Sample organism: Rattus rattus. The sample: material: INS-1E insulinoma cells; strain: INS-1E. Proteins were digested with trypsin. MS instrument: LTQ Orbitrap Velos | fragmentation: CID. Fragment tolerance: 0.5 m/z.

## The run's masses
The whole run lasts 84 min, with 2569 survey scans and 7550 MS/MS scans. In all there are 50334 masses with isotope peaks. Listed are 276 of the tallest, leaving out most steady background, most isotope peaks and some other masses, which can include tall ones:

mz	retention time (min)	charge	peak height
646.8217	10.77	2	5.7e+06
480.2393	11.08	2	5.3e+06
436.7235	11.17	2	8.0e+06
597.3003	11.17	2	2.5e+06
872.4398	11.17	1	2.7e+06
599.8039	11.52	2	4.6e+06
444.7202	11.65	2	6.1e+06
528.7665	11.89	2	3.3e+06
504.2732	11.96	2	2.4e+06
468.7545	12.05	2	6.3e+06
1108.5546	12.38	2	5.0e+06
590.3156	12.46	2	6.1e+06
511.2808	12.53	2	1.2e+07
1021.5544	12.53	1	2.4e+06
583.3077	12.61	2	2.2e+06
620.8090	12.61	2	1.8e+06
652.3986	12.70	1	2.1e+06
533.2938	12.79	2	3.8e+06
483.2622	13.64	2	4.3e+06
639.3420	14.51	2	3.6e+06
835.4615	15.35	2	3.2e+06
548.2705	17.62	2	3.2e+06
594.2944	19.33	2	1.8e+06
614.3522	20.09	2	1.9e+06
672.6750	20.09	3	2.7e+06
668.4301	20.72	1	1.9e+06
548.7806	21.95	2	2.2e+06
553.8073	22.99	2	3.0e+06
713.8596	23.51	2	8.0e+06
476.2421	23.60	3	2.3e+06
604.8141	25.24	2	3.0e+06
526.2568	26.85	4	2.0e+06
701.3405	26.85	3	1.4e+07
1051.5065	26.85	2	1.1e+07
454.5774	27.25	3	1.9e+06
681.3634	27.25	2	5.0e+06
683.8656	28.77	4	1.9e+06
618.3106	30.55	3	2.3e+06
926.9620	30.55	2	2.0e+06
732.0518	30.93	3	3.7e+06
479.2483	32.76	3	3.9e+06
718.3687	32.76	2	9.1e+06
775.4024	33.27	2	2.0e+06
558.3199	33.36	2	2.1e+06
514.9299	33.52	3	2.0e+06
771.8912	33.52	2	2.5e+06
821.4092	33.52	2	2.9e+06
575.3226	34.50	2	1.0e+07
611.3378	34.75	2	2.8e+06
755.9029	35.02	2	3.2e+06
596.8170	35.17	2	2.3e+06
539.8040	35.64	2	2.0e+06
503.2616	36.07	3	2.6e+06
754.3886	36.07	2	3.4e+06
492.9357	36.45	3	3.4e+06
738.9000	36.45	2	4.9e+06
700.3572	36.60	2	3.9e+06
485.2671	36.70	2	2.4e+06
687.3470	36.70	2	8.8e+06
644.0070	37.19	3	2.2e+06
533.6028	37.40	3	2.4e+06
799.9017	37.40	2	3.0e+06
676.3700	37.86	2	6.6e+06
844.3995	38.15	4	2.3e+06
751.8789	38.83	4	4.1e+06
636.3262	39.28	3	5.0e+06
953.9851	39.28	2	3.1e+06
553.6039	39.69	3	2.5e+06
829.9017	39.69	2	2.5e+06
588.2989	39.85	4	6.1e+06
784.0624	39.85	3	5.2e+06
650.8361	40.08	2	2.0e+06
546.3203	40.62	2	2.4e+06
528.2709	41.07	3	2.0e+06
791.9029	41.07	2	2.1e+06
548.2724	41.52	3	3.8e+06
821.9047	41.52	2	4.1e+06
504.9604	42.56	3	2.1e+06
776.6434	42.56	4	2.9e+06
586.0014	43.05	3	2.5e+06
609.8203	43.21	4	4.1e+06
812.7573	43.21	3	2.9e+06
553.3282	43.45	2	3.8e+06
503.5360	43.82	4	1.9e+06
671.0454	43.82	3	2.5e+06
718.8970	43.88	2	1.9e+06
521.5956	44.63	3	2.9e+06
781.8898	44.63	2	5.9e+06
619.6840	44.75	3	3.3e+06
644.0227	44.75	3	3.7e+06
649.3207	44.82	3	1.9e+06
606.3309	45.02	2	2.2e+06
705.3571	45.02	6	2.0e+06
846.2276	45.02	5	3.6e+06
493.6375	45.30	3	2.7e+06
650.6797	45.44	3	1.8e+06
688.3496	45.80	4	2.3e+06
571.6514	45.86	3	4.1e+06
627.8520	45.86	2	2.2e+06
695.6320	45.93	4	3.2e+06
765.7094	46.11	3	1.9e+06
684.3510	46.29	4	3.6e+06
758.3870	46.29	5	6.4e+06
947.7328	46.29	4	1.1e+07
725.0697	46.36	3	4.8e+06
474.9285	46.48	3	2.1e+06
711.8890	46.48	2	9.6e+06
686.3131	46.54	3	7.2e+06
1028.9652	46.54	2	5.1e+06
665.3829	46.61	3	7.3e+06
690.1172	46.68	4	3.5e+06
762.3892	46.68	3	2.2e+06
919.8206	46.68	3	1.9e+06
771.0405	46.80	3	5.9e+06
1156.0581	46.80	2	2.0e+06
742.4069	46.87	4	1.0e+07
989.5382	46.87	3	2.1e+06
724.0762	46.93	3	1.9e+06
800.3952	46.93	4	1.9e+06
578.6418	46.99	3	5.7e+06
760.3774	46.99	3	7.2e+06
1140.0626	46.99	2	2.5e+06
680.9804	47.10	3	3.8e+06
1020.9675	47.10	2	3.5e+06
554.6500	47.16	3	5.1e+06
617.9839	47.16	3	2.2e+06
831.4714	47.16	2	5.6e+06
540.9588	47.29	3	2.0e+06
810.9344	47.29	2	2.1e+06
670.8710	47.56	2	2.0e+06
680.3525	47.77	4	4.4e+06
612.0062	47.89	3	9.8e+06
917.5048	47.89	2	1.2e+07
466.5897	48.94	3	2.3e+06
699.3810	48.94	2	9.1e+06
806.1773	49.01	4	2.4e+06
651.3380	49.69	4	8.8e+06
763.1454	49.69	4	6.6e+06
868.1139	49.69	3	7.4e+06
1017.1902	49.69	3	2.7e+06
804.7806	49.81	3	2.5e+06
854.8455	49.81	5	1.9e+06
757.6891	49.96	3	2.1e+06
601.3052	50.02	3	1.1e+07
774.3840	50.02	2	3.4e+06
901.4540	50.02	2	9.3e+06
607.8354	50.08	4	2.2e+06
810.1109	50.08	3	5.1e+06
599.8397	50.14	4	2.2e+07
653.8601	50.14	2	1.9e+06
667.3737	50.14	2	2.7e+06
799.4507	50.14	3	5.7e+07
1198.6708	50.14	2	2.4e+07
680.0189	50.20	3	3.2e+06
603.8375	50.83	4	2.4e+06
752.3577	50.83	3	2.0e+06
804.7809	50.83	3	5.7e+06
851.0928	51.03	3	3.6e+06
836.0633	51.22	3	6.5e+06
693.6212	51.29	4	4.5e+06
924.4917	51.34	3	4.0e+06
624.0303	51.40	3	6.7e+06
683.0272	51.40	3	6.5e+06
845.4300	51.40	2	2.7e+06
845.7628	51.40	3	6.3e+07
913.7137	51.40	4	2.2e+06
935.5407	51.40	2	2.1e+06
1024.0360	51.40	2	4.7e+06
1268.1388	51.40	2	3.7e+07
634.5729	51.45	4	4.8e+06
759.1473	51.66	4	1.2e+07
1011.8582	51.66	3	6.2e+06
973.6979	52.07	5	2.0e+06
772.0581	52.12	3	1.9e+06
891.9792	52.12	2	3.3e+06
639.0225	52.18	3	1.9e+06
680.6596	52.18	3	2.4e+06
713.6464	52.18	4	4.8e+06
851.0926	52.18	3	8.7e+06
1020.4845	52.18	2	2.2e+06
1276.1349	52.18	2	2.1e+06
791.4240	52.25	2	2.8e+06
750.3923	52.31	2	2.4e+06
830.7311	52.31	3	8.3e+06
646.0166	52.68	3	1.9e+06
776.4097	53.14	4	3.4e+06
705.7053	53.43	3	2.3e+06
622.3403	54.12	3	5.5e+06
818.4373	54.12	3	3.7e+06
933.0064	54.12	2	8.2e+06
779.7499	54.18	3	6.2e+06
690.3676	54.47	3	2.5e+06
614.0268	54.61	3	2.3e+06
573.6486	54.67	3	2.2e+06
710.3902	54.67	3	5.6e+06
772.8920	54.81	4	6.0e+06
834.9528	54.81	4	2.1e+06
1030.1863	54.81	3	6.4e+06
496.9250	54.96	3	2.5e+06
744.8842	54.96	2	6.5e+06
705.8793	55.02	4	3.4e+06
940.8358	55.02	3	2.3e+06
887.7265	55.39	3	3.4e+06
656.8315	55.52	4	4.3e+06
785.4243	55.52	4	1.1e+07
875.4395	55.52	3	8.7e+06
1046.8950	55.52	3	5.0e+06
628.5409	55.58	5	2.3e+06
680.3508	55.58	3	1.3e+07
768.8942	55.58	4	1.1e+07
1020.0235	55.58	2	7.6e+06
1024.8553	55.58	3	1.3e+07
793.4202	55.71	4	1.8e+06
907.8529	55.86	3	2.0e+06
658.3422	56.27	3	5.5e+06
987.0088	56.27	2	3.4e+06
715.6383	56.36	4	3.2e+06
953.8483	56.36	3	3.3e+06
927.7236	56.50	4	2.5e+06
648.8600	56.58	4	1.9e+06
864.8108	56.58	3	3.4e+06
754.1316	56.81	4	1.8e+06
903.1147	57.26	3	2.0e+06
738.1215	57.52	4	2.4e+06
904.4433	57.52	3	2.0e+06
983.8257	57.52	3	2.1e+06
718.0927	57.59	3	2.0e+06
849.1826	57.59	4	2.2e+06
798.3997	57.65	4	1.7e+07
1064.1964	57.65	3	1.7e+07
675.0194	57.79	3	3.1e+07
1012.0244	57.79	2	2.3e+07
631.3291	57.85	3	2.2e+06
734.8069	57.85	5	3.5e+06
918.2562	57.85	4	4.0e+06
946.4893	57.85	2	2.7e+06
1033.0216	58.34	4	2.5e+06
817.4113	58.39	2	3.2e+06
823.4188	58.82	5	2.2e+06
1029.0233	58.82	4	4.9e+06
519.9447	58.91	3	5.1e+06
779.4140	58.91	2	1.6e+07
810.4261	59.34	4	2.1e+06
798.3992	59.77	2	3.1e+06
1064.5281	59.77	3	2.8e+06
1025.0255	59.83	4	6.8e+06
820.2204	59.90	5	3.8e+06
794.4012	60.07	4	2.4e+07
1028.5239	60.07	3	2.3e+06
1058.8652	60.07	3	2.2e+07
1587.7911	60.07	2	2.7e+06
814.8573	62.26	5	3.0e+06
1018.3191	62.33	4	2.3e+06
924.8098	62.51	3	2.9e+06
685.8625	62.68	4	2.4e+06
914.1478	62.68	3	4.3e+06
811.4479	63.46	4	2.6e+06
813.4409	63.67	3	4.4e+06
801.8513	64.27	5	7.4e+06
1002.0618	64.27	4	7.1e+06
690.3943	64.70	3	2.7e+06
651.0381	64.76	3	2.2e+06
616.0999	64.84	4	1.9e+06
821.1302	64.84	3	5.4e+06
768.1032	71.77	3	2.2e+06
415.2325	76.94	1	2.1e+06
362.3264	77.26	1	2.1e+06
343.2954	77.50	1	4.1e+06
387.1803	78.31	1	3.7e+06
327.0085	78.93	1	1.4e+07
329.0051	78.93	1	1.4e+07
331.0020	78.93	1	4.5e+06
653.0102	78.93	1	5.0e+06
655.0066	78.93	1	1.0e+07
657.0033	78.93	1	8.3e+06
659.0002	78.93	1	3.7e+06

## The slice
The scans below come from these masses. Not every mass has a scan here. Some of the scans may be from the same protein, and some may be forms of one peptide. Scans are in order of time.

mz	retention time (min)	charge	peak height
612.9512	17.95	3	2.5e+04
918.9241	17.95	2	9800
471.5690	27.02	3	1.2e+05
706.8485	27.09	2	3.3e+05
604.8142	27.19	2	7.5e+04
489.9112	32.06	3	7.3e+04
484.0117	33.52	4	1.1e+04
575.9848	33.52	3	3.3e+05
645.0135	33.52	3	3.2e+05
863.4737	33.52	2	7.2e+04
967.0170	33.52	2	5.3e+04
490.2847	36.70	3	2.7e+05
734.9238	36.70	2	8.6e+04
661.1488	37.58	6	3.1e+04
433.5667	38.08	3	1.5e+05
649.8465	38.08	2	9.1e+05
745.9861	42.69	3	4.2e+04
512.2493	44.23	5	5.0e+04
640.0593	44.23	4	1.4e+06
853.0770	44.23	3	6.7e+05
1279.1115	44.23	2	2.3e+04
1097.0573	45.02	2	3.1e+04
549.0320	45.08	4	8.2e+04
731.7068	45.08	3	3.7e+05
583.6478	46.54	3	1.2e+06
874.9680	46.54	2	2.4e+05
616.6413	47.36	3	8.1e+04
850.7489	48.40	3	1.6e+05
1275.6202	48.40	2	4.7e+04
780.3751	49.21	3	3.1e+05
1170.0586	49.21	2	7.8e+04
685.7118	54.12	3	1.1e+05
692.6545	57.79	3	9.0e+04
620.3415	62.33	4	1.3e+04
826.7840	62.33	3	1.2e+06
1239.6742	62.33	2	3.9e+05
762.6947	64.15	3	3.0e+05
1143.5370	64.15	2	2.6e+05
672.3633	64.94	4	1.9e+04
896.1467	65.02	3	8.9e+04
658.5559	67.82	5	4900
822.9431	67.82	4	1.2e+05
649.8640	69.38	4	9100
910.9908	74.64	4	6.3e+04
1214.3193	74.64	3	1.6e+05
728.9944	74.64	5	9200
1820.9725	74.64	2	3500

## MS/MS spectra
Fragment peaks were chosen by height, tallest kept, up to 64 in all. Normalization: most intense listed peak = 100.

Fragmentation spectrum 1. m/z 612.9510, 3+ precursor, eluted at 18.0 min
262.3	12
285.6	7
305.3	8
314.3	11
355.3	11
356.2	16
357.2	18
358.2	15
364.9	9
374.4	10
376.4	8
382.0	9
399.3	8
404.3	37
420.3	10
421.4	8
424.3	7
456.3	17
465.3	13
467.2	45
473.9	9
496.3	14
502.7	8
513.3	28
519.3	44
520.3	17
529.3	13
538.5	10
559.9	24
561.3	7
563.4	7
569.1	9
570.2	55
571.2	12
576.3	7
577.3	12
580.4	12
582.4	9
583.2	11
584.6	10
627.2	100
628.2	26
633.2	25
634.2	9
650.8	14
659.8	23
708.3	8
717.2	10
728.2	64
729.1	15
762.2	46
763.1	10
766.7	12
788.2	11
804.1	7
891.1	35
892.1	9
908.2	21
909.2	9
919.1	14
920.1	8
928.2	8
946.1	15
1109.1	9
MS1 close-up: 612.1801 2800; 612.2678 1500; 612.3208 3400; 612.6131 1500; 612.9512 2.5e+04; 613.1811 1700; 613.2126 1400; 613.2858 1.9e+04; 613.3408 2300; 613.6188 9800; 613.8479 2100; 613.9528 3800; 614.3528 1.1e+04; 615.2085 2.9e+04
Sequence: [iTRAQ8plex]-VDNEEW[Dioxidation]TGGGGHSR, 0.90
Fragment assignments:
262.3 y2
285.6 y6^2+
314.3 y7^2+
364.9 y8^2+
399.3 y3
404.3 b1
456.3 y4
473.9 y9^2+
513.3 y5
519.3 b2
520.3 b2 iso1
538.5 y10^2+
570.2 y6
571.2 y6 iso1
627.2 y7
628.2 y7 iso1
633.2 b3
659.8 y12^2+
717.2 y13^2+
728.2 y8
729.1 y8 iso1
762.2 b4
763.1 b4 iso1
788.2 b12^2+
891.1 b5
892.1 b5 iso1
928.2 y9-H2O

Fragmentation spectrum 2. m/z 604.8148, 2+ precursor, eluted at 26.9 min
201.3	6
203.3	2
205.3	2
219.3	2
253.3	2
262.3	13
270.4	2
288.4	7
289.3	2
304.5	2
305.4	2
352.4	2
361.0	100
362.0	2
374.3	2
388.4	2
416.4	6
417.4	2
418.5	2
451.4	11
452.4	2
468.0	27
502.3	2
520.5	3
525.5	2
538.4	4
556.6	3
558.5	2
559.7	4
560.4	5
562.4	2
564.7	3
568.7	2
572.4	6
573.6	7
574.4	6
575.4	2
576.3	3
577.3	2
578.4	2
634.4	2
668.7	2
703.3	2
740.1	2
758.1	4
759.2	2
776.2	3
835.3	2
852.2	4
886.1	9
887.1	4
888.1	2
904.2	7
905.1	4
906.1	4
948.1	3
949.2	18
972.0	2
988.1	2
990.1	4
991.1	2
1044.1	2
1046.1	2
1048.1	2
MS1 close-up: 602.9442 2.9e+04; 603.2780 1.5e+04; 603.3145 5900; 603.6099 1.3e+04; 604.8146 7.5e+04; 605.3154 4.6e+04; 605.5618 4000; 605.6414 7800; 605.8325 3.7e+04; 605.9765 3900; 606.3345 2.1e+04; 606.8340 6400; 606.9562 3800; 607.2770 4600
Sequence: no peptide assigned

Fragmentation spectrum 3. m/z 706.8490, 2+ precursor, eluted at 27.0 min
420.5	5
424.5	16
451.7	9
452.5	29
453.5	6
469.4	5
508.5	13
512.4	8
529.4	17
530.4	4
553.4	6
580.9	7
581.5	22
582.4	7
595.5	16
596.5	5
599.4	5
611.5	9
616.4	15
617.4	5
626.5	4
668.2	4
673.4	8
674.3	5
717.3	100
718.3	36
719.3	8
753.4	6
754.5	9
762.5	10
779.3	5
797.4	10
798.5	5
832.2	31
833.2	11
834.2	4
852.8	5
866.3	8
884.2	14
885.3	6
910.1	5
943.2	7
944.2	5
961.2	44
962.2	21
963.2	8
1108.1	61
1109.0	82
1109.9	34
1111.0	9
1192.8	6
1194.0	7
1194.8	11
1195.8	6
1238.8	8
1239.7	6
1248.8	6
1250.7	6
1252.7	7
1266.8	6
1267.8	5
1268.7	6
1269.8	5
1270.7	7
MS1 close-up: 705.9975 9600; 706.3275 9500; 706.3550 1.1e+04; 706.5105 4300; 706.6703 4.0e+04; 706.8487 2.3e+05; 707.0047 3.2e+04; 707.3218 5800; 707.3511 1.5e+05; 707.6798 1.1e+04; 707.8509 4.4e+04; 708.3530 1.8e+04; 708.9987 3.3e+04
Sequence: [iTRAQ8plex]-FEDTSPAGER, 0.99
Fragment assignments:
424.5 a1
529.4 y5
530.4 y5 iso1
553.4 a2
581.5 b2
582.4 b2 iso1
616.4 y6
617.4 y6 iso1
668.2 a3
717.3 y7
718.3 y7 iso1
779.3 b4-H2O
797.4 b4
798.5 b4 iso1
832.2 y8
833.2 y8 iso1
866.3 b5-H2O
884.2 b5
885.3 b5 iso1
961.2 y9
962.2 y9 iso1
1238.8 b9
1239.7 b9 iso1

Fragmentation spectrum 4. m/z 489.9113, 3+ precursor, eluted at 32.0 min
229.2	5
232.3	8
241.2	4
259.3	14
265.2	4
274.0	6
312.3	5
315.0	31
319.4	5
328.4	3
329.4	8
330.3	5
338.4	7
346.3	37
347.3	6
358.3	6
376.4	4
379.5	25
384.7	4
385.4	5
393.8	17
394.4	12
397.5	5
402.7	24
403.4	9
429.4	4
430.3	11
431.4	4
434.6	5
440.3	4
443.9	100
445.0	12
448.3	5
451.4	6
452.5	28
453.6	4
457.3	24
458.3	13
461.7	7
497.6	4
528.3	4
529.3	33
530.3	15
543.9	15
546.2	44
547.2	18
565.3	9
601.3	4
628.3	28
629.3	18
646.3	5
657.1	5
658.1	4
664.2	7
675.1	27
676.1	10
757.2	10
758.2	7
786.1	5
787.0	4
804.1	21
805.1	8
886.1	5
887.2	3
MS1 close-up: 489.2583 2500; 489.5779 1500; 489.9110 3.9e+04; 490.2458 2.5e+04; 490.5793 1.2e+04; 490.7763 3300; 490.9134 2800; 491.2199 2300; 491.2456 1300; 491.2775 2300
Sequence: no peptide assigned

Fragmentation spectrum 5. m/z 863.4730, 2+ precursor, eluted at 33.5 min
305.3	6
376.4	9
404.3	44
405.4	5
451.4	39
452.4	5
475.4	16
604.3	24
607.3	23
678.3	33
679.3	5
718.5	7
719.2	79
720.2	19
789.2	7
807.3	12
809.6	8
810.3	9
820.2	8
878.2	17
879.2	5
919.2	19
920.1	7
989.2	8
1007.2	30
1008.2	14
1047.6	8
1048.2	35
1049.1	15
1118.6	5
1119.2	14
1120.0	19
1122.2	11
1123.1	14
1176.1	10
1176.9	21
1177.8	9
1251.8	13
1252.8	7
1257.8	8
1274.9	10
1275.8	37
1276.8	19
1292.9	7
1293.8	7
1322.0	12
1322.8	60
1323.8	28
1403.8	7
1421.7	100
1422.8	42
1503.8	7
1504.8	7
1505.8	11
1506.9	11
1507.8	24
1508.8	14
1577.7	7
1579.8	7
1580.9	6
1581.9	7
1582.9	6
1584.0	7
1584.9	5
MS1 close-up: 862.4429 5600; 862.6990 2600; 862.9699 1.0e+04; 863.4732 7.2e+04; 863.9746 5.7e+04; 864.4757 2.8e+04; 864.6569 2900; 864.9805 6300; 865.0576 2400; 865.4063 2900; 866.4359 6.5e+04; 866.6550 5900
Sequence: [iTRAQ8plex]-VAEDEAEAGVK[iTRAQ8plex], 0.99
Fragment assignments:
376.4 a1
404.3 b1
405.4 b1 iso1
451.4 y1
452.4 y1 iso1
475.4 b2
604.3 b3
607.3 y3
678.3 y4
679.3 y4 iso1
719.2 b4
720.2 b4 iso1
807.3 y5
1048.2 b7
1049.1 b7 iso1
1251.8 y9
1252.8 y9 iso1
1257.8 b10-H2O
1275.8 b10
1276.8 b10 iso1
1322.8 y10
1323.8 y10 iso1

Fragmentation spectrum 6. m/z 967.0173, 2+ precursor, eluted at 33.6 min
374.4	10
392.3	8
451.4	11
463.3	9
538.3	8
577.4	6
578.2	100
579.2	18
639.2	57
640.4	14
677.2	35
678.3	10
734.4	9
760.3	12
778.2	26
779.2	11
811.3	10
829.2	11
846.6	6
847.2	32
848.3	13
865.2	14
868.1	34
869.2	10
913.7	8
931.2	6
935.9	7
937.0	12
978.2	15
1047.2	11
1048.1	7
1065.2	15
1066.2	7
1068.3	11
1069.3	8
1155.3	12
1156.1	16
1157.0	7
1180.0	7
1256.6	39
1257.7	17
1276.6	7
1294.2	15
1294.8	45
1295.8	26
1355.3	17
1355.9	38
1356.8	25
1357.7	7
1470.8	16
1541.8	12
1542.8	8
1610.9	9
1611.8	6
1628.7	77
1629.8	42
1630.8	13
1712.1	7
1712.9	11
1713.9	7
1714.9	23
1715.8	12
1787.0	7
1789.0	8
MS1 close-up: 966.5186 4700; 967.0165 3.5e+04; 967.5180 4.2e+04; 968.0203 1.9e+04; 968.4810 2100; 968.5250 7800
Sequence: [iTRAQ8plex]-SADVTSLSGGDTSK[iTRAQ8plex], 0.99
Fragment assignments:
392.3 b1
451.4 y1
463.3 b2
538.3 y2
578.2 b3
579.2 b3 iso1
639.2 y3
640.4 y3 iso1
677.2 b4
678.3 b4 iso1
760.3 b5-H2O
778.2 b5
779.2 b5 iso1
811.3 y5
847.2 b6-H2O
848.3 b6-H2O iso1
865.2 b6
868.1 y6
869.2 y6 iso1
978.2 b7
1065.2 b8
1066.2 b8 iso1
1068.3 y8
1069.3 y8 iso1
1155.3 y9
1256.6 y10
1257.7 y10 iso1
1276.6 b11-H2O
1355.9 y11
1356.8 y11 iso1
1470.8 y12
1541.8 y13
1542.8 y13 iso1

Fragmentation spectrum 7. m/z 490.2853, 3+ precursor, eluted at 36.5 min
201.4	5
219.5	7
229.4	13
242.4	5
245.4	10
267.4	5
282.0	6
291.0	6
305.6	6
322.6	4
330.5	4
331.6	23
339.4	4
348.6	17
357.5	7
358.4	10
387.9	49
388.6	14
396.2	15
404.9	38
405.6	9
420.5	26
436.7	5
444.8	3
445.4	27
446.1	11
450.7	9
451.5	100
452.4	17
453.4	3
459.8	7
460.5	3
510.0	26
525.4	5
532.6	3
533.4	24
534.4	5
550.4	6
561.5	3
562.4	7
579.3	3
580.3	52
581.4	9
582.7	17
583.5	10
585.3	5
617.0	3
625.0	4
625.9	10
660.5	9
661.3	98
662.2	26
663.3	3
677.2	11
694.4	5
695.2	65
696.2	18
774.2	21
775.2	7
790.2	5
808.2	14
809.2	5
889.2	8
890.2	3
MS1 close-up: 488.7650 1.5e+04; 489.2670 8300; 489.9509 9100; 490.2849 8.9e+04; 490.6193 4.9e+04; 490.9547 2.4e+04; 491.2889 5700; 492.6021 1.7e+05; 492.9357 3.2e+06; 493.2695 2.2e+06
Sequence: [iTRAQ8plex]-DLQLDEK[iTRAQ8plex], 0.99
Fragment assignments:
387.9 b4^2+
404.9 y4^2+
445.4 b5^2+
451.5 y1
452.4 y1 iso1
510.0 b6^2+
525.4 y6^2+
533.4 b2
534.4 b2 iso1
562.4 y2-H2O
580.3 y2
581.4 y2 iso1
661.3 b3
662.2 b3 iso1
695.2 y3
696.2 y3 iso1
774.2 b4
775.2 b4 iso1

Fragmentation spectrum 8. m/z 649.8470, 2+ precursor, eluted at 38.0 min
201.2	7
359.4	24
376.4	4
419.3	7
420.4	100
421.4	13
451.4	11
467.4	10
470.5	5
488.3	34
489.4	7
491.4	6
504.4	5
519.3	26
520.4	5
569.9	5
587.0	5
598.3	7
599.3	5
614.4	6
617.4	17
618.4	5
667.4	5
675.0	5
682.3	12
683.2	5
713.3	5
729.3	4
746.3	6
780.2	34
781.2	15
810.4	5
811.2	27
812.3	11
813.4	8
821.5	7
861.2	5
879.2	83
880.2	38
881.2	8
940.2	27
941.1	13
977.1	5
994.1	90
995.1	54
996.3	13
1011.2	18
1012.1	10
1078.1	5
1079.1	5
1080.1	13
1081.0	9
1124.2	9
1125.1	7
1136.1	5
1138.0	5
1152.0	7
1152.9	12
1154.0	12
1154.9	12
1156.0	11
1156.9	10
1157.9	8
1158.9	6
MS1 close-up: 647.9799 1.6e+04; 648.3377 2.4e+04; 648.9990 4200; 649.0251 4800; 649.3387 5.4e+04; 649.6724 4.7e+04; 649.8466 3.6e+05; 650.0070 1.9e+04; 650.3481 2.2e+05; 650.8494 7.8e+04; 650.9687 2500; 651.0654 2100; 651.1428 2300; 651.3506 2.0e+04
Sequence: [iTRAQ8plex]-DVYEEAIR, 0.99
Fragment assignments:
359.4 y3
420.4 b1
421.4 b1 iso1
488.3 y4
489.4 y4 iso1
491.4 a2
519.3 b2
520.4 b2 iso1
617.4 y5
618.4 y5 iso1
682.3 b3
683.2 b3 iso1
780.2 y6
781.2 y6 iso1
811.2 b4
812.3 b4 iso1
879.2 y7
880.2 y7 iso1
940.2 b5
941.1 b5 iso1

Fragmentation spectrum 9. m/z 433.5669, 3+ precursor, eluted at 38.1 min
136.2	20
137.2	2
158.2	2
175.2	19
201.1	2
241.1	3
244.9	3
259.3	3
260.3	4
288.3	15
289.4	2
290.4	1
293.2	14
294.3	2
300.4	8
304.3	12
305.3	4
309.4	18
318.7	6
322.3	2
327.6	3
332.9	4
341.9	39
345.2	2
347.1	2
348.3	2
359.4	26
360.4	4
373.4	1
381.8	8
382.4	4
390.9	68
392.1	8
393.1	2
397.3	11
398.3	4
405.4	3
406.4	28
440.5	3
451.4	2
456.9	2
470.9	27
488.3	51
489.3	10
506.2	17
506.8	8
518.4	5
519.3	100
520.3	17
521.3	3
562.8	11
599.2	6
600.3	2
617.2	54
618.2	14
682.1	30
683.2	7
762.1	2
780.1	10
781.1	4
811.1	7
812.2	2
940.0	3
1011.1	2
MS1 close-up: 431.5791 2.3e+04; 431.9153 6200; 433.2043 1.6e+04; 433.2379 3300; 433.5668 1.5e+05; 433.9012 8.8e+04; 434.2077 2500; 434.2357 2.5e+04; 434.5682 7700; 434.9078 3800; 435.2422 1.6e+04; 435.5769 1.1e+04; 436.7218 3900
The same neutral mass as scan 8, in a different charge state and at about the same time. Recurring here: that scan's b2, b3, y3, y4 and y5.
Sequence: [iTRAQ8plex]-DVYEEAIR, 0.99
Fragment assignments:
136.2 immonium Y
175.2 y1
244.9 y4^2+
288.3 y2
309.4 y5^2+
341.9 b3^2+
359.4 y3
360.4 y3 iso1
381.8 y6-H2O^2+
390.9 y6^2+
397.3 b4-H2O^2+
406.4 b4^2+
440.5 y7^2+
470.9 b5^2+
488.3 y4
489.3 y4 iso1
506.2 b6^2+
519.3 b2
520.3 b2 iso1
562.8 b7^2+
617.2 y5
618.2 y5 iso1
682.1 b3
683.2 b3 iso1

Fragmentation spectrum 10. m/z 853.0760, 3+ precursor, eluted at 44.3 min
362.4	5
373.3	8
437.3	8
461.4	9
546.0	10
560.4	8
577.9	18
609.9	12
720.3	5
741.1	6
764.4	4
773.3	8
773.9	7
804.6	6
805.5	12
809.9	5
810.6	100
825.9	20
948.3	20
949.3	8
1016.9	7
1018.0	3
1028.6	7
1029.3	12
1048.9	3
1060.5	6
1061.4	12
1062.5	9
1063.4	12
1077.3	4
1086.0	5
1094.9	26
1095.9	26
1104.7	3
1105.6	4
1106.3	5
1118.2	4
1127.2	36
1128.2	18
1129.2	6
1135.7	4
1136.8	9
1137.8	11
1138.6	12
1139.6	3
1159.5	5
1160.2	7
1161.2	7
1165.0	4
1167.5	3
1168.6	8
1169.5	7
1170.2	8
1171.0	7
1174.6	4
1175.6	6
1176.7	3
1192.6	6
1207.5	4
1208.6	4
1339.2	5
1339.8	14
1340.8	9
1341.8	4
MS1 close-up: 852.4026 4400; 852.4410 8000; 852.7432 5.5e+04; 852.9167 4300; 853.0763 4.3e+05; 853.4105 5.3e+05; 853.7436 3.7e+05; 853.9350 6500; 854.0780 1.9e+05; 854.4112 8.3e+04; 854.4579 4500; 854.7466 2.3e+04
Sequence: [iTRAQ8plex]-GVVC[Carbamidomethyl]IDEFDK[iTRAQ8plex]M[Oxidation]SDM[Oxidation]DR, 0.90
Fragment assignments:
362.4 b1
437.3 y3
461.4 b2
560.4 b3
609.9 y7^2+
741.1 y9^2+
805.5 y10^2+
1061.4 b13^2+
1339.8 b9
1340.8 b9 iso1

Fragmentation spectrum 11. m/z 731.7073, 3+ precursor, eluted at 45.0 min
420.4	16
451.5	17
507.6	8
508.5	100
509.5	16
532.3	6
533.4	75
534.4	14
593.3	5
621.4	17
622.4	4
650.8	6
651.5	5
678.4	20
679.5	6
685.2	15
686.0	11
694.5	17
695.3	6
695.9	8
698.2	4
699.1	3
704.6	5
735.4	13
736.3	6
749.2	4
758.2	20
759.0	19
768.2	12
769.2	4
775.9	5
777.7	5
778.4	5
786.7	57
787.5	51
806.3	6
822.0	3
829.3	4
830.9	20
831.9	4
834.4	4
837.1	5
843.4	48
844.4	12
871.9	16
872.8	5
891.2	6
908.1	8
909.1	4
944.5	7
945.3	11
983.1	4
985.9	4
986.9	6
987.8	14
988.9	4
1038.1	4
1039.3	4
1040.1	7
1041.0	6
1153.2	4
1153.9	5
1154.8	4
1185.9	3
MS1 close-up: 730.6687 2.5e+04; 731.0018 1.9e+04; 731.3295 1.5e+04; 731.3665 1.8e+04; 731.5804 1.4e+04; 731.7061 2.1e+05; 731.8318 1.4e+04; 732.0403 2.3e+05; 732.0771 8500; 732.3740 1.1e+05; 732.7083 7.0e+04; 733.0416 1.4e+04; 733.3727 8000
Sequence: [iTRAQ8plex]-DIPNM[Oxidation]FM[Oxidation]DSAGGLGK[iTRAQ8plex], 0.99
Fragment assignments:
420.4 b1
451.5 y1
508.5 y2
509.5 y2 iso1
533.4 b2
534.4 b2 iso1
621.4 y3
622.4 y3 iso1
678.4 y4
679.5 y4 iso1
694.5 b9^2+
735.4 y5
736.3 y5 iso1
786.7 b12^2+
830.9 y13^2+
843.4 b13^2+
871.9 b14^2+

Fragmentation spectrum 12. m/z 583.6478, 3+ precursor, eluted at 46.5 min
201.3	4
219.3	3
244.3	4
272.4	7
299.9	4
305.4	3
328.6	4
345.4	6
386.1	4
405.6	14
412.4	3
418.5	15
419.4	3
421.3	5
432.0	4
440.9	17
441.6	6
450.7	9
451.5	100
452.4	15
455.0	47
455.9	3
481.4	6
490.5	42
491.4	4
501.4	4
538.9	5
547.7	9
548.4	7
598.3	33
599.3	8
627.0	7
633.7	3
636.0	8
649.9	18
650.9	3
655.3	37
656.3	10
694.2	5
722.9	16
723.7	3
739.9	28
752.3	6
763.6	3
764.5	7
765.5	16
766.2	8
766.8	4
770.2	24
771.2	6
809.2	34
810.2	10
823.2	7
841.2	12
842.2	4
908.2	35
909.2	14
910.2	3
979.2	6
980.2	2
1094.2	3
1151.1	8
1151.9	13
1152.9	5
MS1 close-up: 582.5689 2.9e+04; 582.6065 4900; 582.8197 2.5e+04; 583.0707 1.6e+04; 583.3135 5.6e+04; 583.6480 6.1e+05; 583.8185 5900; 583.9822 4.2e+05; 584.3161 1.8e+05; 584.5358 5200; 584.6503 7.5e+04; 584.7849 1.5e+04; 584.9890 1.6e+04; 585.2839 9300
Sequence: [iTRAQ8plex]-LM[Oxidation]EDVADGFK[iTRAQ8plex], 0.99
Fragment assignments:
421.3 y5^2+
451.5 y1
452.4 y1 iso1
455.0 b5^2+
490.5 b6^2+
547.7 b7^2+
598.3 y2
599.3 y2 iso1
649.9 b9^2+
655.3 y3
656.3 y3 iso1
694.2 b3
752.3 y4-H2O
770.2 y4
771.2 y4 iso1
809.2 b4
810.2 b4 iso1
841.2 y5
842.2 y5 iso1
908.2 b5
909.2 b5 iso1

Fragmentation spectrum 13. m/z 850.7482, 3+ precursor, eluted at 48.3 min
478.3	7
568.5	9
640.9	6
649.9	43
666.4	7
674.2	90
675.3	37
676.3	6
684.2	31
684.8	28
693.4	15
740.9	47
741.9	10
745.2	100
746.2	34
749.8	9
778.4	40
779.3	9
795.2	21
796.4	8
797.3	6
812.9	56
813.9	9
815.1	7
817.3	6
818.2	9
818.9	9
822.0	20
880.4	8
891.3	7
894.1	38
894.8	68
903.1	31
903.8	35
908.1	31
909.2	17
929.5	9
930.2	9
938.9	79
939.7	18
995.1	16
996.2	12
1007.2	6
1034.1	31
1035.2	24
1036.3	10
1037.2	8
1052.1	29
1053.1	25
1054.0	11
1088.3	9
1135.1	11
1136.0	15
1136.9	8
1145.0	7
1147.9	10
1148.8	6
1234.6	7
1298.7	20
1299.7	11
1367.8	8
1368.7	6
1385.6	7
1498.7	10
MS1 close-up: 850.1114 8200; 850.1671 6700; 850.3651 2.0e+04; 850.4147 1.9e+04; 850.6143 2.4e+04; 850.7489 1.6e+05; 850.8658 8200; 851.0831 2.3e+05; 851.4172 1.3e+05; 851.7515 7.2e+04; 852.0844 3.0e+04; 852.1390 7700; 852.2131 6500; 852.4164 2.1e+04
Sequence: [iTRAQ8plex]-TLM[Oxidation]EPDQYSLGSYAPVSESR, 0.99
Fragment assignments:
478.3 y4
649.9 b8^2+
666.4 b3
674.2 y6
675.3 y6 iso1
693.4 b9^2+
740.9 b10-H2O^2+
745.2 y7
746.2 y7 iso1
749.8 b10^2+
778.4 b11^2+
795.2 b4
796.4 b4 iso1
812.9 b12-H2O^2+
822.0 b12^2+
891.3 y8-NH3
903.8 b13^2+
908.1 y8
909.2 y8 iso1
938.9 b14^2+
995.1 y9
996.2 y9 iso1
1136.0 b18-H2O^2+
1145.0 b18^2+
1234.6 y12-H2O
1298.7 b8
1299.7 b8 iso1
1385.6 b9
1498.7 b10

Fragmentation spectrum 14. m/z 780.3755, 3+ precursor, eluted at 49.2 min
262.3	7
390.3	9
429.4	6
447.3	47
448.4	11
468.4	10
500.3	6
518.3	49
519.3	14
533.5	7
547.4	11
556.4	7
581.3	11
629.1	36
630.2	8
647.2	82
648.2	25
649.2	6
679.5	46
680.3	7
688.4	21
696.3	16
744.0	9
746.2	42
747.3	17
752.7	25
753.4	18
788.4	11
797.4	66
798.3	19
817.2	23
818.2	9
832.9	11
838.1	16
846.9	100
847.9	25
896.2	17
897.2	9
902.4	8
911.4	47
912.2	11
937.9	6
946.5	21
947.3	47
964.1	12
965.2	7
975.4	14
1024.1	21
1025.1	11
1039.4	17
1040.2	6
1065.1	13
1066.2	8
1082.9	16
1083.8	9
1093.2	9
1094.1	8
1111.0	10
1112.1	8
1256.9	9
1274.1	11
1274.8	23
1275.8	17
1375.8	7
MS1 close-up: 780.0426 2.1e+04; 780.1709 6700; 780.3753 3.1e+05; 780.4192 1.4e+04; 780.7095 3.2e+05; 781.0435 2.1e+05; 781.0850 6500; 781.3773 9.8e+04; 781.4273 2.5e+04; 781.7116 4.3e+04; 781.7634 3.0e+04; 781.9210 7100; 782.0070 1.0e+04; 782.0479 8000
Sequence: [iTRAQ8plex]-YLDAEQSYTM[Oxidation]AVEAGQSR, 0.99
Fragment assignments:
262.3 y2
390.3 y3
447.3 y4
448.4 y4 iso1
500.3 y5-H2O
518.3 y5
519.3 y5 iso1
533.5 y10^2+
556.4 b7^2+
581.3 b2
647.2 y6
648.2 y6 iso1
679.5 b9-H2O^2+
688.4 b9^2+
696.3 b3
746.2 y7
747.3 y7 iso1
788.4 b11-H2O^2+
797.4 b11^2+
817.2 y8
818.2 y8 iso1
838.1 b12-H2O^2+
846.9 b12^2+
896.2 b5
897.2 b5 iso1
902.4 b13-H2O^2+
911.4 b13^2+
937.9 b14-H2O^2+
947.3 b14^2+
975.4 b15^2+
1039.4 b16^2+
1082.9 b17^2+

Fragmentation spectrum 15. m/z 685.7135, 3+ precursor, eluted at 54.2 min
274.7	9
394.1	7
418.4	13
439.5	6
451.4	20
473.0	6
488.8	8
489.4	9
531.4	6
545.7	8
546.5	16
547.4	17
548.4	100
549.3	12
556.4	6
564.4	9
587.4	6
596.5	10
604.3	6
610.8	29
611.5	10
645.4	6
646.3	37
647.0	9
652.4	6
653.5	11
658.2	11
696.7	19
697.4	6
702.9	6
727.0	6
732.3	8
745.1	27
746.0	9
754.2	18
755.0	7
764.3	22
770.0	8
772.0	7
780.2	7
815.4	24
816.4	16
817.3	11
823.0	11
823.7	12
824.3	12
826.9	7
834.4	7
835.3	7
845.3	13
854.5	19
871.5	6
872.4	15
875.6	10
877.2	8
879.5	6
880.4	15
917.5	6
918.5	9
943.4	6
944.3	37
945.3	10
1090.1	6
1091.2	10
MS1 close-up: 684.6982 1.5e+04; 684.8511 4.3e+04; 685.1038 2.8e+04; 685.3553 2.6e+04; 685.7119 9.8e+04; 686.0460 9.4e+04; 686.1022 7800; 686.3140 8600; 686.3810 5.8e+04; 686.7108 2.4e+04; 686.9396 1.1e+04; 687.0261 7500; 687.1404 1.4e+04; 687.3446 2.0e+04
Sequence: [iTRAQ8plex]-LAQDLVM[Oxidation]EATDPK[iTRAQ8plex], 0.99
Fragment assignments:
274.7 y2^2+
418.4 y5^2+ or b1
451.4 y1
489.4 b2
546.5 b7^2+
548.4 y2
549.3 y2 iso1
556.4 y7^2+
610.8 b8^2+
645.4 y3-H2O
646.3 b9^2+
653.5 y9-H2O^2+
696.7 b10^2+
732.3 b4
764.3 y4
835.3 y5
845.3 b5
944.3 b6
945.3 b6 iso1

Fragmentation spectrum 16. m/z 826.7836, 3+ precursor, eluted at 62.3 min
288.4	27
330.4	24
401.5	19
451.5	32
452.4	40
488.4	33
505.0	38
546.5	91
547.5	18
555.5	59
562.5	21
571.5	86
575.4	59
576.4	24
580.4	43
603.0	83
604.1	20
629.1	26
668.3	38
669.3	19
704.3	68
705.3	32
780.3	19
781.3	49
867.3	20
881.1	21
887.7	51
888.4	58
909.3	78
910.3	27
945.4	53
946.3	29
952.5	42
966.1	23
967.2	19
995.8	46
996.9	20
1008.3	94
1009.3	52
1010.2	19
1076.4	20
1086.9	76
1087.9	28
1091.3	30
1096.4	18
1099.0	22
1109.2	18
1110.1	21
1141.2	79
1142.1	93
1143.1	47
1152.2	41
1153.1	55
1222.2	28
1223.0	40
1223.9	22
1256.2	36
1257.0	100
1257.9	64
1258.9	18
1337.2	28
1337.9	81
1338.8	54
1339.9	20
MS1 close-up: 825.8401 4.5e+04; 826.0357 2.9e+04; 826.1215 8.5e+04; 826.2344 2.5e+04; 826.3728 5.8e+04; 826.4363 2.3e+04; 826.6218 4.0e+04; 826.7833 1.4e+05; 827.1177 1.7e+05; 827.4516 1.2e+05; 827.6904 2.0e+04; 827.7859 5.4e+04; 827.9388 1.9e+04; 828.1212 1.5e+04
Sequence: [iTRAQ8plex]-M[Oxidation]SELQVTLDPVQLESSLLR, 0.99
Fragment assignments:
288.4 y5^2+ or y2
401.5 y3
488.4 y4
571.5 y10^2+
575.4 y5
576.4 y5 iso1
629.1 y11^2+
668.3 b3
704.3 y6
705.3 y6 iso1
781.3 b4
888.4 b13^2+
909.3 b5
910.3 b5 iso1
945.4 y8
946.3 y8 iso1
952.5 b14^2+
995.8 b15^2+
1096.4 b17^2+

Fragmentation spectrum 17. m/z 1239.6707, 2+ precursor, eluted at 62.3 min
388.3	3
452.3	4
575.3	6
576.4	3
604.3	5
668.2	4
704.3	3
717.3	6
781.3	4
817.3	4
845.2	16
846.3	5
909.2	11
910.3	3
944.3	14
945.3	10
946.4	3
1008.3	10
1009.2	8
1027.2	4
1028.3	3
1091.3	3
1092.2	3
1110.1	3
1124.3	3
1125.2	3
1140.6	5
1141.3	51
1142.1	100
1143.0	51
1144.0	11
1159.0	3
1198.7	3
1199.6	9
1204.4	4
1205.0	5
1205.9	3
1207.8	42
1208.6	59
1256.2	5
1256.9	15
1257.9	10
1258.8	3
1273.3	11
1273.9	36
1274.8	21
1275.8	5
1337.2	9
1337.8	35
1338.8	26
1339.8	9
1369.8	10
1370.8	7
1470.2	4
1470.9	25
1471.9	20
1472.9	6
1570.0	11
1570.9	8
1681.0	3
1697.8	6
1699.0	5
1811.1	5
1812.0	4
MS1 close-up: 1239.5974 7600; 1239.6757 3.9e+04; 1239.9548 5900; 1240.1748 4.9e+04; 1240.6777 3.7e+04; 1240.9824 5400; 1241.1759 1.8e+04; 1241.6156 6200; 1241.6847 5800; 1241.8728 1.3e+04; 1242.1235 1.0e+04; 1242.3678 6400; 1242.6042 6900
The same neutral mass as scan 16, at another charge and at about the same time. Shared peaks include that scan's b3, b4, b5, y5 and y6.
Sequence: [iTRAQ8plex]-M[Oxidation]SELQVTLDPVQLESSLLR, 0.99
Fragment assignments:
452.3 b1
575.3 y5
668.2 b3
704.3 y6
781.3 b4
817.3 y7
909.2 b5
910.3 b5 iso1
1008.3 b6
1009.2 b6 iso1
1142.1 y10
1143.0 y10 iso1
1256.9 y11
1257.9 y11 iso1
1337.8 b9
1338.8 b9 iso1
1369.8 y12
1370.8 y12 iso1
1470.9 y13
1471.9 y13 iso1
1570.0 y14
1570.9 y14 iso1
1681.0 y15-NH3
1811.1 y16
1812.0 y16 iso1

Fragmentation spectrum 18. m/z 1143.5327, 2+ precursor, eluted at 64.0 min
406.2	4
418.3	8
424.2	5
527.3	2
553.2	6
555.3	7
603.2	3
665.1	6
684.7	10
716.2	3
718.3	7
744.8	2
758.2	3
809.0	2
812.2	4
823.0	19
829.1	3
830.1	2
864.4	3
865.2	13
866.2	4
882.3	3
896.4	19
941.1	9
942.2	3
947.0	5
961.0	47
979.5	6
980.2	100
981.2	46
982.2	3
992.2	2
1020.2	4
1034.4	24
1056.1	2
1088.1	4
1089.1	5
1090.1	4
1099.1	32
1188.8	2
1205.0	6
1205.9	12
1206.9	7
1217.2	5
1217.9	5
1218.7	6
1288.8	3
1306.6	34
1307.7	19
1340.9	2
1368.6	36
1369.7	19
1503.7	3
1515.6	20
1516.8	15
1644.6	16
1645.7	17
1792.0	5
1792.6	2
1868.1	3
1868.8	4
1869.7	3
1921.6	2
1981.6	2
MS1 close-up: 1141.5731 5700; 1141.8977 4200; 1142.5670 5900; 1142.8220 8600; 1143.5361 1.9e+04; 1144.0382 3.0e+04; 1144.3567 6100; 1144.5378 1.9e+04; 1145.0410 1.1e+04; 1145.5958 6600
Sequence: [iTRAQ8plex]-IHYFDPQYFEFEFEA, 0.99
Fragment assignments:
418.3 b1
527.3 a2
555.3 b2
684.7 b8^2+
718.3 b3
823.0 b10^2+
865.2 b4
866.2 b4 iso1
896.4 b11^2+
961.0 b12^2+
980.2 b5
981.2 b5 iso1
1034.4 b13^2+
1099.1 b14^2+
1306.6 y10
1307.7 y10 iso1
1368.6 b8
1369.7 b8 iso1
1515.6 b9
1516.8 b9 iso1
1644.6 b10
1645.7 b10 iso1
1792.0 b11
1868.8 y14
1869.7 y14 iso1

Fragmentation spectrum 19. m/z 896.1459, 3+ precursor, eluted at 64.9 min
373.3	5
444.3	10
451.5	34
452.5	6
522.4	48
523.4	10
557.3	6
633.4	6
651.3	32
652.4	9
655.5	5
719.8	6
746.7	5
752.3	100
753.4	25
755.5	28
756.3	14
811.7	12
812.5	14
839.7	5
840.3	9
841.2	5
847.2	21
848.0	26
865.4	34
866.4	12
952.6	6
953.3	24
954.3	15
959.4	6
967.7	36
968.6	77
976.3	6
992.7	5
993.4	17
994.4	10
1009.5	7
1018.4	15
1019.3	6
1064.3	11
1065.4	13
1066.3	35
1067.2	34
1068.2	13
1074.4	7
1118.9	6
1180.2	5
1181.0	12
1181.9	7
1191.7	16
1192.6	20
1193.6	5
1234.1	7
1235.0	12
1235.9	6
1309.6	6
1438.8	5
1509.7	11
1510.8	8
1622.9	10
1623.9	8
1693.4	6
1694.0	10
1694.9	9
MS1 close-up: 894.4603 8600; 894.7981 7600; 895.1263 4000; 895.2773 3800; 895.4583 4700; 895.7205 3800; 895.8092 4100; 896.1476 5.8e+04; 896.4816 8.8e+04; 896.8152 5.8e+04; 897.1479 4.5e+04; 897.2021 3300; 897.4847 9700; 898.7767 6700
Sequence: [Acetyl]-M[Oxidation]ELAHSLLLNEEALAQITEAK[iTRAQ8plex], 0.98
Fragment assignments:
451.5 y1
452.5 y1 iso1
522.4 y2
523.4 y2 iso1
633.4 y3-H2O
651.3 y3
652.4 y3 iso1
655.5 b11^2+
719.8 b12^2+
752.3 y4
753.4 y4 iso1
755.5 b13^2+
811.7 b14^2+
840.3 b7
841.2 b7 iso1
847.2 b15^2+
865.4 y5
866.4 y5 iso1
953.3 b8
954.3 b8 iso1
967.7 b17^2+
976.3 y6-NH3
993.4 y6
994.4 y6 iso1
1009.5 b18-H2O^2+
1018.4 b18^2+
1064.3 y7
1066.3 b9
1309.6 b11
1509.7 b13
1510.8 b13 iso1
1622.9 b14
1623.9 b14 iso1

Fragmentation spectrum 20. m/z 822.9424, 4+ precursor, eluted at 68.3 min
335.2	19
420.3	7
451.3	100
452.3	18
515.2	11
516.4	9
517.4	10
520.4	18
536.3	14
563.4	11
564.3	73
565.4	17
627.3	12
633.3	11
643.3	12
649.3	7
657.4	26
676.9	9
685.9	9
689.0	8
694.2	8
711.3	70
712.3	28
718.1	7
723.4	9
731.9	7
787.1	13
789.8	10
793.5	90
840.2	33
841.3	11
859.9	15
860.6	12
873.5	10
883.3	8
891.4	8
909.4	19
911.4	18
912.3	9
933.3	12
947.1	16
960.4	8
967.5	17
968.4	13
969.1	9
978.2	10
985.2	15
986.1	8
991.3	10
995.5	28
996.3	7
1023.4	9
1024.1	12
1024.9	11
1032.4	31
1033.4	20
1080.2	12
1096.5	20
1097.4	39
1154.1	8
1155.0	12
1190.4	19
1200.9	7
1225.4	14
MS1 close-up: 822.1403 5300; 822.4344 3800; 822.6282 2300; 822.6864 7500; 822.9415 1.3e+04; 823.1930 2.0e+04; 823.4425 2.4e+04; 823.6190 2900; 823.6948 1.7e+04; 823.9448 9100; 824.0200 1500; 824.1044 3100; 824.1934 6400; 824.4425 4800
Sequence: [iTRAQ8plex]-DPATEGIVLIGEIGGHAEENAAEFLK[iTRAQ8plex], 0.99
Fragment assignments:
420.3 b1
451.3 y1
452.3 y1 iso1
564.3 y2
565.4 y2 iso1
694.2 y3-NH3
711.3 y3
712.3 y3 iso1
840.2 y4
841.3 y4 iso1
911.4 y5
912.3 y5 iso1
960.4 a7 or y15^2+
1032.4 b18^2+
1096.5 y7
1097.4 b19^2+
1154.1 b20^2+
1225.4 y8 or b22^2+

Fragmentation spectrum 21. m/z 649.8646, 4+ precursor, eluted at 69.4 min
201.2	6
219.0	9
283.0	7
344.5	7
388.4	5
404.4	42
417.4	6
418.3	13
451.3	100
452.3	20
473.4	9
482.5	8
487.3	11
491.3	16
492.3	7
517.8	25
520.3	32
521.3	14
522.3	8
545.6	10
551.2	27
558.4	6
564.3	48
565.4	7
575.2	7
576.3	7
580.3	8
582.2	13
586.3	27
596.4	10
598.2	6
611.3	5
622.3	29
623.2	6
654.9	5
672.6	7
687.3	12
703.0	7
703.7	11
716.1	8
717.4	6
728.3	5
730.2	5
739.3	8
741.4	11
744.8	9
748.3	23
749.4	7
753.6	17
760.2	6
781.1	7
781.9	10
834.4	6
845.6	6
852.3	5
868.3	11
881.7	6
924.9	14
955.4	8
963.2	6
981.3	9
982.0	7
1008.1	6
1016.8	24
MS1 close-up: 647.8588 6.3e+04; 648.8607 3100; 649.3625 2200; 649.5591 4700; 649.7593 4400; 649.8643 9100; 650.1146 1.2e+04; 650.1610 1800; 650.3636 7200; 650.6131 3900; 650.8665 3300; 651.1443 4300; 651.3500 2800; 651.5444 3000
Sequence: [iTRAQ8plex]-VSPVM[Oxidation]EAEELTNDILAIK[iTRAQ8plex], 0.99
Fragment assignments:
404.4 b1
451.3 y1
452.3 y1 iso1
473.4 b2-H2O
491.3 b2
564.3 y2
565.4 y2 iso1
596.4 y8^2+
687.3 b4
703.7 b10^2+
717.4 y10^2+
744.8 b11-H2O^2+
748.3 y4
749.4 y4 iso1
781.9 y11^2+
834.4 b5
868.3 b13^2+
924.9 b14^2+
955.4 y14^2+
981.3 b15^2+

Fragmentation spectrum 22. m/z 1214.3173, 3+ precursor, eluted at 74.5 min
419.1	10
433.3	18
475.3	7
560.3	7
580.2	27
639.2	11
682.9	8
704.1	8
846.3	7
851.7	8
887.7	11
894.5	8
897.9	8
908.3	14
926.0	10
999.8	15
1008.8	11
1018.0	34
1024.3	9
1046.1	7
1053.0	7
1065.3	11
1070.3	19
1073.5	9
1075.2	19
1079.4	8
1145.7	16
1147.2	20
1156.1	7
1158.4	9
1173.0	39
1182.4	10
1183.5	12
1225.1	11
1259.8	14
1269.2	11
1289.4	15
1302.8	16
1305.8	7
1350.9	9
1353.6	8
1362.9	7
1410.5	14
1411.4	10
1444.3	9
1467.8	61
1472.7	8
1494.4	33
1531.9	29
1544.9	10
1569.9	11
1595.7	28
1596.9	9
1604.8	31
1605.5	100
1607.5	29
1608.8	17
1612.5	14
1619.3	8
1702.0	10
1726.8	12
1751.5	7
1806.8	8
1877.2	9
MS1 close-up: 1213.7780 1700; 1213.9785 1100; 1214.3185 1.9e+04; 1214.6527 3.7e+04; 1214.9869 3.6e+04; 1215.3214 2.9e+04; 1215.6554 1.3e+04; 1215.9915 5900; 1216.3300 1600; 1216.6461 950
Sequence: [iTRAQ8plex]-LSREEGTSLSLENLSLNPYEGLLLQFPFVA, 0.90
Fragment assignments:
433.3 y4
580.2 y5
639.2 b9^2+
682.9 b10^2+
1018.0 b16^2+
1269.2 b20^2+
1410.5 b23^2+
1595.7 b26-H2O^2+
1604.8 b26^2+
1612.5 y29^2+
1726.8 b28^2+

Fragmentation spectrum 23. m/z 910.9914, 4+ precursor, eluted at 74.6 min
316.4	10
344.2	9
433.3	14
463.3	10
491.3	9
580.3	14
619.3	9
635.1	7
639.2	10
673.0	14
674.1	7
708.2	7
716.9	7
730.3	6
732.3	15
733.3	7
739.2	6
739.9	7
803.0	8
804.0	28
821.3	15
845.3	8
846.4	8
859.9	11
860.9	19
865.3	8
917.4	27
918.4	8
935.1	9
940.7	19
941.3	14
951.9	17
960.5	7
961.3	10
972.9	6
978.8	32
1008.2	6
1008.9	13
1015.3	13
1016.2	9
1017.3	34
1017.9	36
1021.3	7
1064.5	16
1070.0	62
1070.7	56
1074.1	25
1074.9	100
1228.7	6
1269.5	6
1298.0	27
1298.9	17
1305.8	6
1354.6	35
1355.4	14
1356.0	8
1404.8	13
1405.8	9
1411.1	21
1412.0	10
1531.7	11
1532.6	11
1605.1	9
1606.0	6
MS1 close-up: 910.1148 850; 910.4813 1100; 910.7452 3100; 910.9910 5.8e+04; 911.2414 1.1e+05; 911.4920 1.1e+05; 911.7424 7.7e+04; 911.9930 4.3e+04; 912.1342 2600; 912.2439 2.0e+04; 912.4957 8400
Same neutral mass as scan 22, in a different charge state and at about the same time. Shared peaks include scan 22's b9^2+, b16^2+, b20^2+, b26^2+, y4 and y5.
Sequence: [iTRAQ8plex]-LSREEGTSLSLENLSLNPYEGLLLQFPFVA, 0.99
Fragment assignments:
433.3 y4
580.3 y5
639.2 b9^2+
708.2 y6
804.0 b12^2+
821.3 y7
860.9 b13^2+
917.4 b14^2+ or y8-NH3
961.3 b15^2+
1017.9 b16^2+
1074.9 b17^2+
1269.5 b20^2+
1298.0 b21^2+
1354.6 b22^2+
1411.1 b23^2+
1531.7 b25^2+
1605.1 b26^2+

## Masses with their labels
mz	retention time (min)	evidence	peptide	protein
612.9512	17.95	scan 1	[iTRAQ8plex]-VDNEEW[Dioxidation]TGGGGHSR	Chgb
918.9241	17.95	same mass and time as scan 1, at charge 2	[iTRAQ8plex]-VDNEEW[Dioxidation]TGGGGHSR	Chgb
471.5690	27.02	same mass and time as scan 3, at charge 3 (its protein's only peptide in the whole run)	[iTRAQ8plex]-FEDTSPAGER	Trap1 (rests on one peptide)
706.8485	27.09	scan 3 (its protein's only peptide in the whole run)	[iTRAQ8plex]-FEDTSPAGER	Trap1 (rests on one peptide)
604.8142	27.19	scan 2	unknown	-
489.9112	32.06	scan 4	unknown	-
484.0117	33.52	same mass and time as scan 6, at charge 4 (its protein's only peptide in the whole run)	[iTRAQ8plex]-SADVTSLSGGDTSK[iTRAQ8plex]	Pik3c2a (rests on one peptide)
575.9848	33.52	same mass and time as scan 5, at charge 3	[iTRAQ8plex]-VAEDEAEAGVK[iTRAQ8plex]	Slc3a2
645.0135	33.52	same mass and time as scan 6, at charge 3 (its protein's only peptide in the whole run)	[iTRAQ8plex]-SADVTSLSGGDTSK[iTRAQ8plex]	Pik3c2a (rests on one peptide)
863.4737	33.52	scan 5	[iTRAQ8plex]-VAEDEAEAGVK[iTRAQ8plex]	Slc3a2
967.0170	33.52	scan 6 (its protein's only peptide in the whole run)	[iTRAQ8plex]-SADVTSLSGGDTSK[iTRAQ8plex]	Pik3c2a (rests on one peptide)
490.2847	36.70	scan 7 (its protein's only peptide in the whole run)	[iTRAQ8plex]-DLQLDEK[iTRAQ8plex]	Ralgapa1 (rests on one peptide)
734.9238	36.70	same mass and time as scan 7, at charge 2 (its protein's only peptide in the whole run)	[iTRAQ8plex]-DLQLDEK[iTRAQ8plex]	Ralgapa1 (rests on one peptide)
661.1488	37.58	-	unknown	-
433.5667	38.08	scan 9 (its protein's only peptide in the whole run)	[iTRAQ8plex]-DVYEEAIR	Xab2 (rests on one peptide)
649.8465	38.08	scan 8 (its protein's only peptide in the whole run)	[iTRAQ8plex]-DVYEEAIR	Xab2 (rests on one peptide)
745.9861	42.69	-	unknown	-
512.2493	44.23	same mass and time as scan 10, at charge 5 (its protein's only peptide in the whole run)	[iTRAQ8plex]-GVVC[Carbamidomethyl]IDEFDK[iTRAQ8plex]M[Oxidation]SDM[Oxidation]DR	Mcm3 (rests on one peptide)
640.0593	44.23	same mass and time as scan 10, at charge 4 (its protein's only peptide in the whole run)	[iTRAQ8plex]-GVVC[Carbamidomethyl]IDEFDK[iTRAQ8plex]M[Oxidation]SDM[Oxidation]DR	Mcm3 (rests on one peptide)
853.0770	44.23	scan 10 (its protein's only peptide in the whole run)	[iTRAQ8plex]-GVVC[Carbamidomethyl]IDEFDK[iTRAQ8plex]M[Oxidation]SDM[Oxidation]DR	Mcm3 (rests on one peptide)
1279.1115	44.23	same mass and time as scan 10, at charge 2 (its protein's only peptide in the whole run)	[iTRAQ8plex]-GVVC[Carbamidomethyl]IDEFDK[iTRAQ8plex]M[Oxidation]SDM[Oxidation]DR	Mcm3 (rests on one peptide)
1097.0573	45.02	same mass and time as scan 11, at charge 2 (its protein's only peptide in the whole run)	[iTRAQ8plex]-DIPNM[Oxidation]FM[Oxidation]DSAGGLGK[iTRAQ8plex]	Erlin2 (rests on one peptide)
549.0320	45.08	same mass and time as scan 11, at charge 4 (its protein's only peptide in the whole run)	[iTRAQ8plex]-DIPNM[Oxidation]FM[Oxidation]DSAGGLGK[iTRAQ8plex]	Erlin2 (rests on one peptide)
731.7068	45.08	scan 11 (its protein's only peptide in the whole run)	[iTRAQ8plex]-DIPNM[Oxidation]FM[Oxidation]DSAGGLGK[iTRAQ8plex]	Erlin2 (rests on one peptide)
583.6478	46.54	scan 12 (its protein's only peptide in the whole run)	[iTRAQ8plex]-LM[Oxidation]EDVADGFK[iTRAQ8plex]	Msh6 (rests on one peptide)
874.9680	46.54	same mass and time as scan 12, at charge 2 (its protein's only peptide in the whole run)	[iTRAQ8plex]-LM[Oxidation]EDVADGFK[iTRAQ8plex]	Msh6 (rests on one peptide)
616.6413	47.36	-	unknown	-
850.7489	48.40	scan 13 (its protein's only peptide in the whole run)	[iTRAQ8plex]-TLM[Oxidation]EPDQYSLGSYAPVSESR	Rapgef2 (rests on one peptide)
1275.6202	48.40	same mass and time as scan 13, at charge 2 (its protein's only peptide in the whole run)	[iTRAQ8plex]-TLM[Oxidation]EPDQYSLGSYAPVSESR	Rapgef2 (rests on one peptide)
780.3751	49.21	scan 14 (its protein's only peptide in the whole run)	[iTRAQ8plex]-YLDAEQSYTM[Oxidation]AVEAGQSR	Rmc1 (rests on one peptide)
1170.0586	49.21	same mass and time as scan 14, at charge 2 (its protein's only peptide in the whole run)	[iTRAQ8plex]-YLDAEQSYTM[Oxidation]AVEAGQSR	Rmc1 (rests on one peptide)
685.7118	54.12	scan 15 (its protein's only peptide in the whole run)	[iTRAQ8plex]-LAQDLVM[Oxidation]EATDPK[iTRAQ8plex]	Dst (rests on one peptide)
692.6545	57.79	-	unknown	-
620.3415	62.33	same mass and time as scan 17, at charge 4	[iTRAQ8plex]-M[Oxidation]SELQVTLDPVQLESSLLR	Macf1
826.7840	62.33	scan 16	[iTRAQ8plex]-M[Oxidation]SELQVTLDPVQLESSLLR	Macf1
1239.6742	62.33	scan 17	[iTRAQ8plex]-M[Oxidation]SELQVTLDPVQLESSLLR	Macf1
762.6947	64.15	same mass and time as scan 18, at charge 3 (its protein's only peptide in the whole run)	[iTRAQ8plex]-IHYFDPQYFEFEFEA	Eif3i (rests on one peptide)
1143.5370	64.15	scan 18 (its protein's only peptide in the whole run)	[iTRAQ8plex]-IHYFDPQYFEFEFEA	Eif3i (rests on one peptide)
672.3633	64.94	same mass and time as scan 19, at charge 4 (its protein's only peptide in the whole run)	[Acetyl]-M[Oxidation]ELAHSLLLNEEALAQITEAK[iTRAQ8plex]	Heatr5b (rests on one peptide)
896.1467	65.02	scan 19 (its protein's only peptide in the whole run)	[Acetyl]-M[Oxidation]ELAHSLLLNEEALAQITEAK[iTRAQ8plex]	Heatr5b (rests on one peptide)
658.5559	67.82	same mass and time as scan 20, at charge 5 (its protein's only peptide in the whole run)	[iTRAQ8plex]-DPATEGIVLIGEIGGHAEENAAEFLK[iTRAQ8plex]	Suclg1 (rests on one peptide)
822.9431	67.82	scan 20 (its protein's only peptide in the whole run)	[iTRAQ8plex]-DPATEGIVLIGEIGGHAEENAAEFLK[iTRAQ8plex]	Suclg1 (rests on one peptide)
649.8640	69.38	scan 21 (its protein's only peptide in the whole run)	[iTRAQ8plex]-VSPVM[Oxidation]EAEELTNDILAIK[iTRAQ8plex]	Arap2 (rests on one peptide)
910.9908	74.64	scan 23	[iTRAQ8plex]-LSREEGTSLSLENLSLNPYEGLLLQFPFVA	Slc3a2
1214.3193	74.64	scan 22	[iTRAQ8plex]-LSREEGTSLSLENLSLNPYEGLLLQFPFVA	Slc3a2
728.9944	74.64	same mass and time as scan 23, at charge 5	[iTRAQ8plex]-LSREEGTSLSLENLSLNPYEGLLLQFPFVA	Slc3a2
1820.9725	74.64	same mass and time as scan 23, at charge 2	[iTRAQ8plex]-LSREEGTSLSLENLSLNPYEGLLLQFPFVA	Slc3a2

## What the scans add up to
- Scans 5, 22 and 23: 2 peptides of Amino acid transporter heavy chain SLC3A2 (Slc3a2, Q794F9, Rattus norvegicus). These scans cover residues 43-53 and 498-527 of its 527 residues.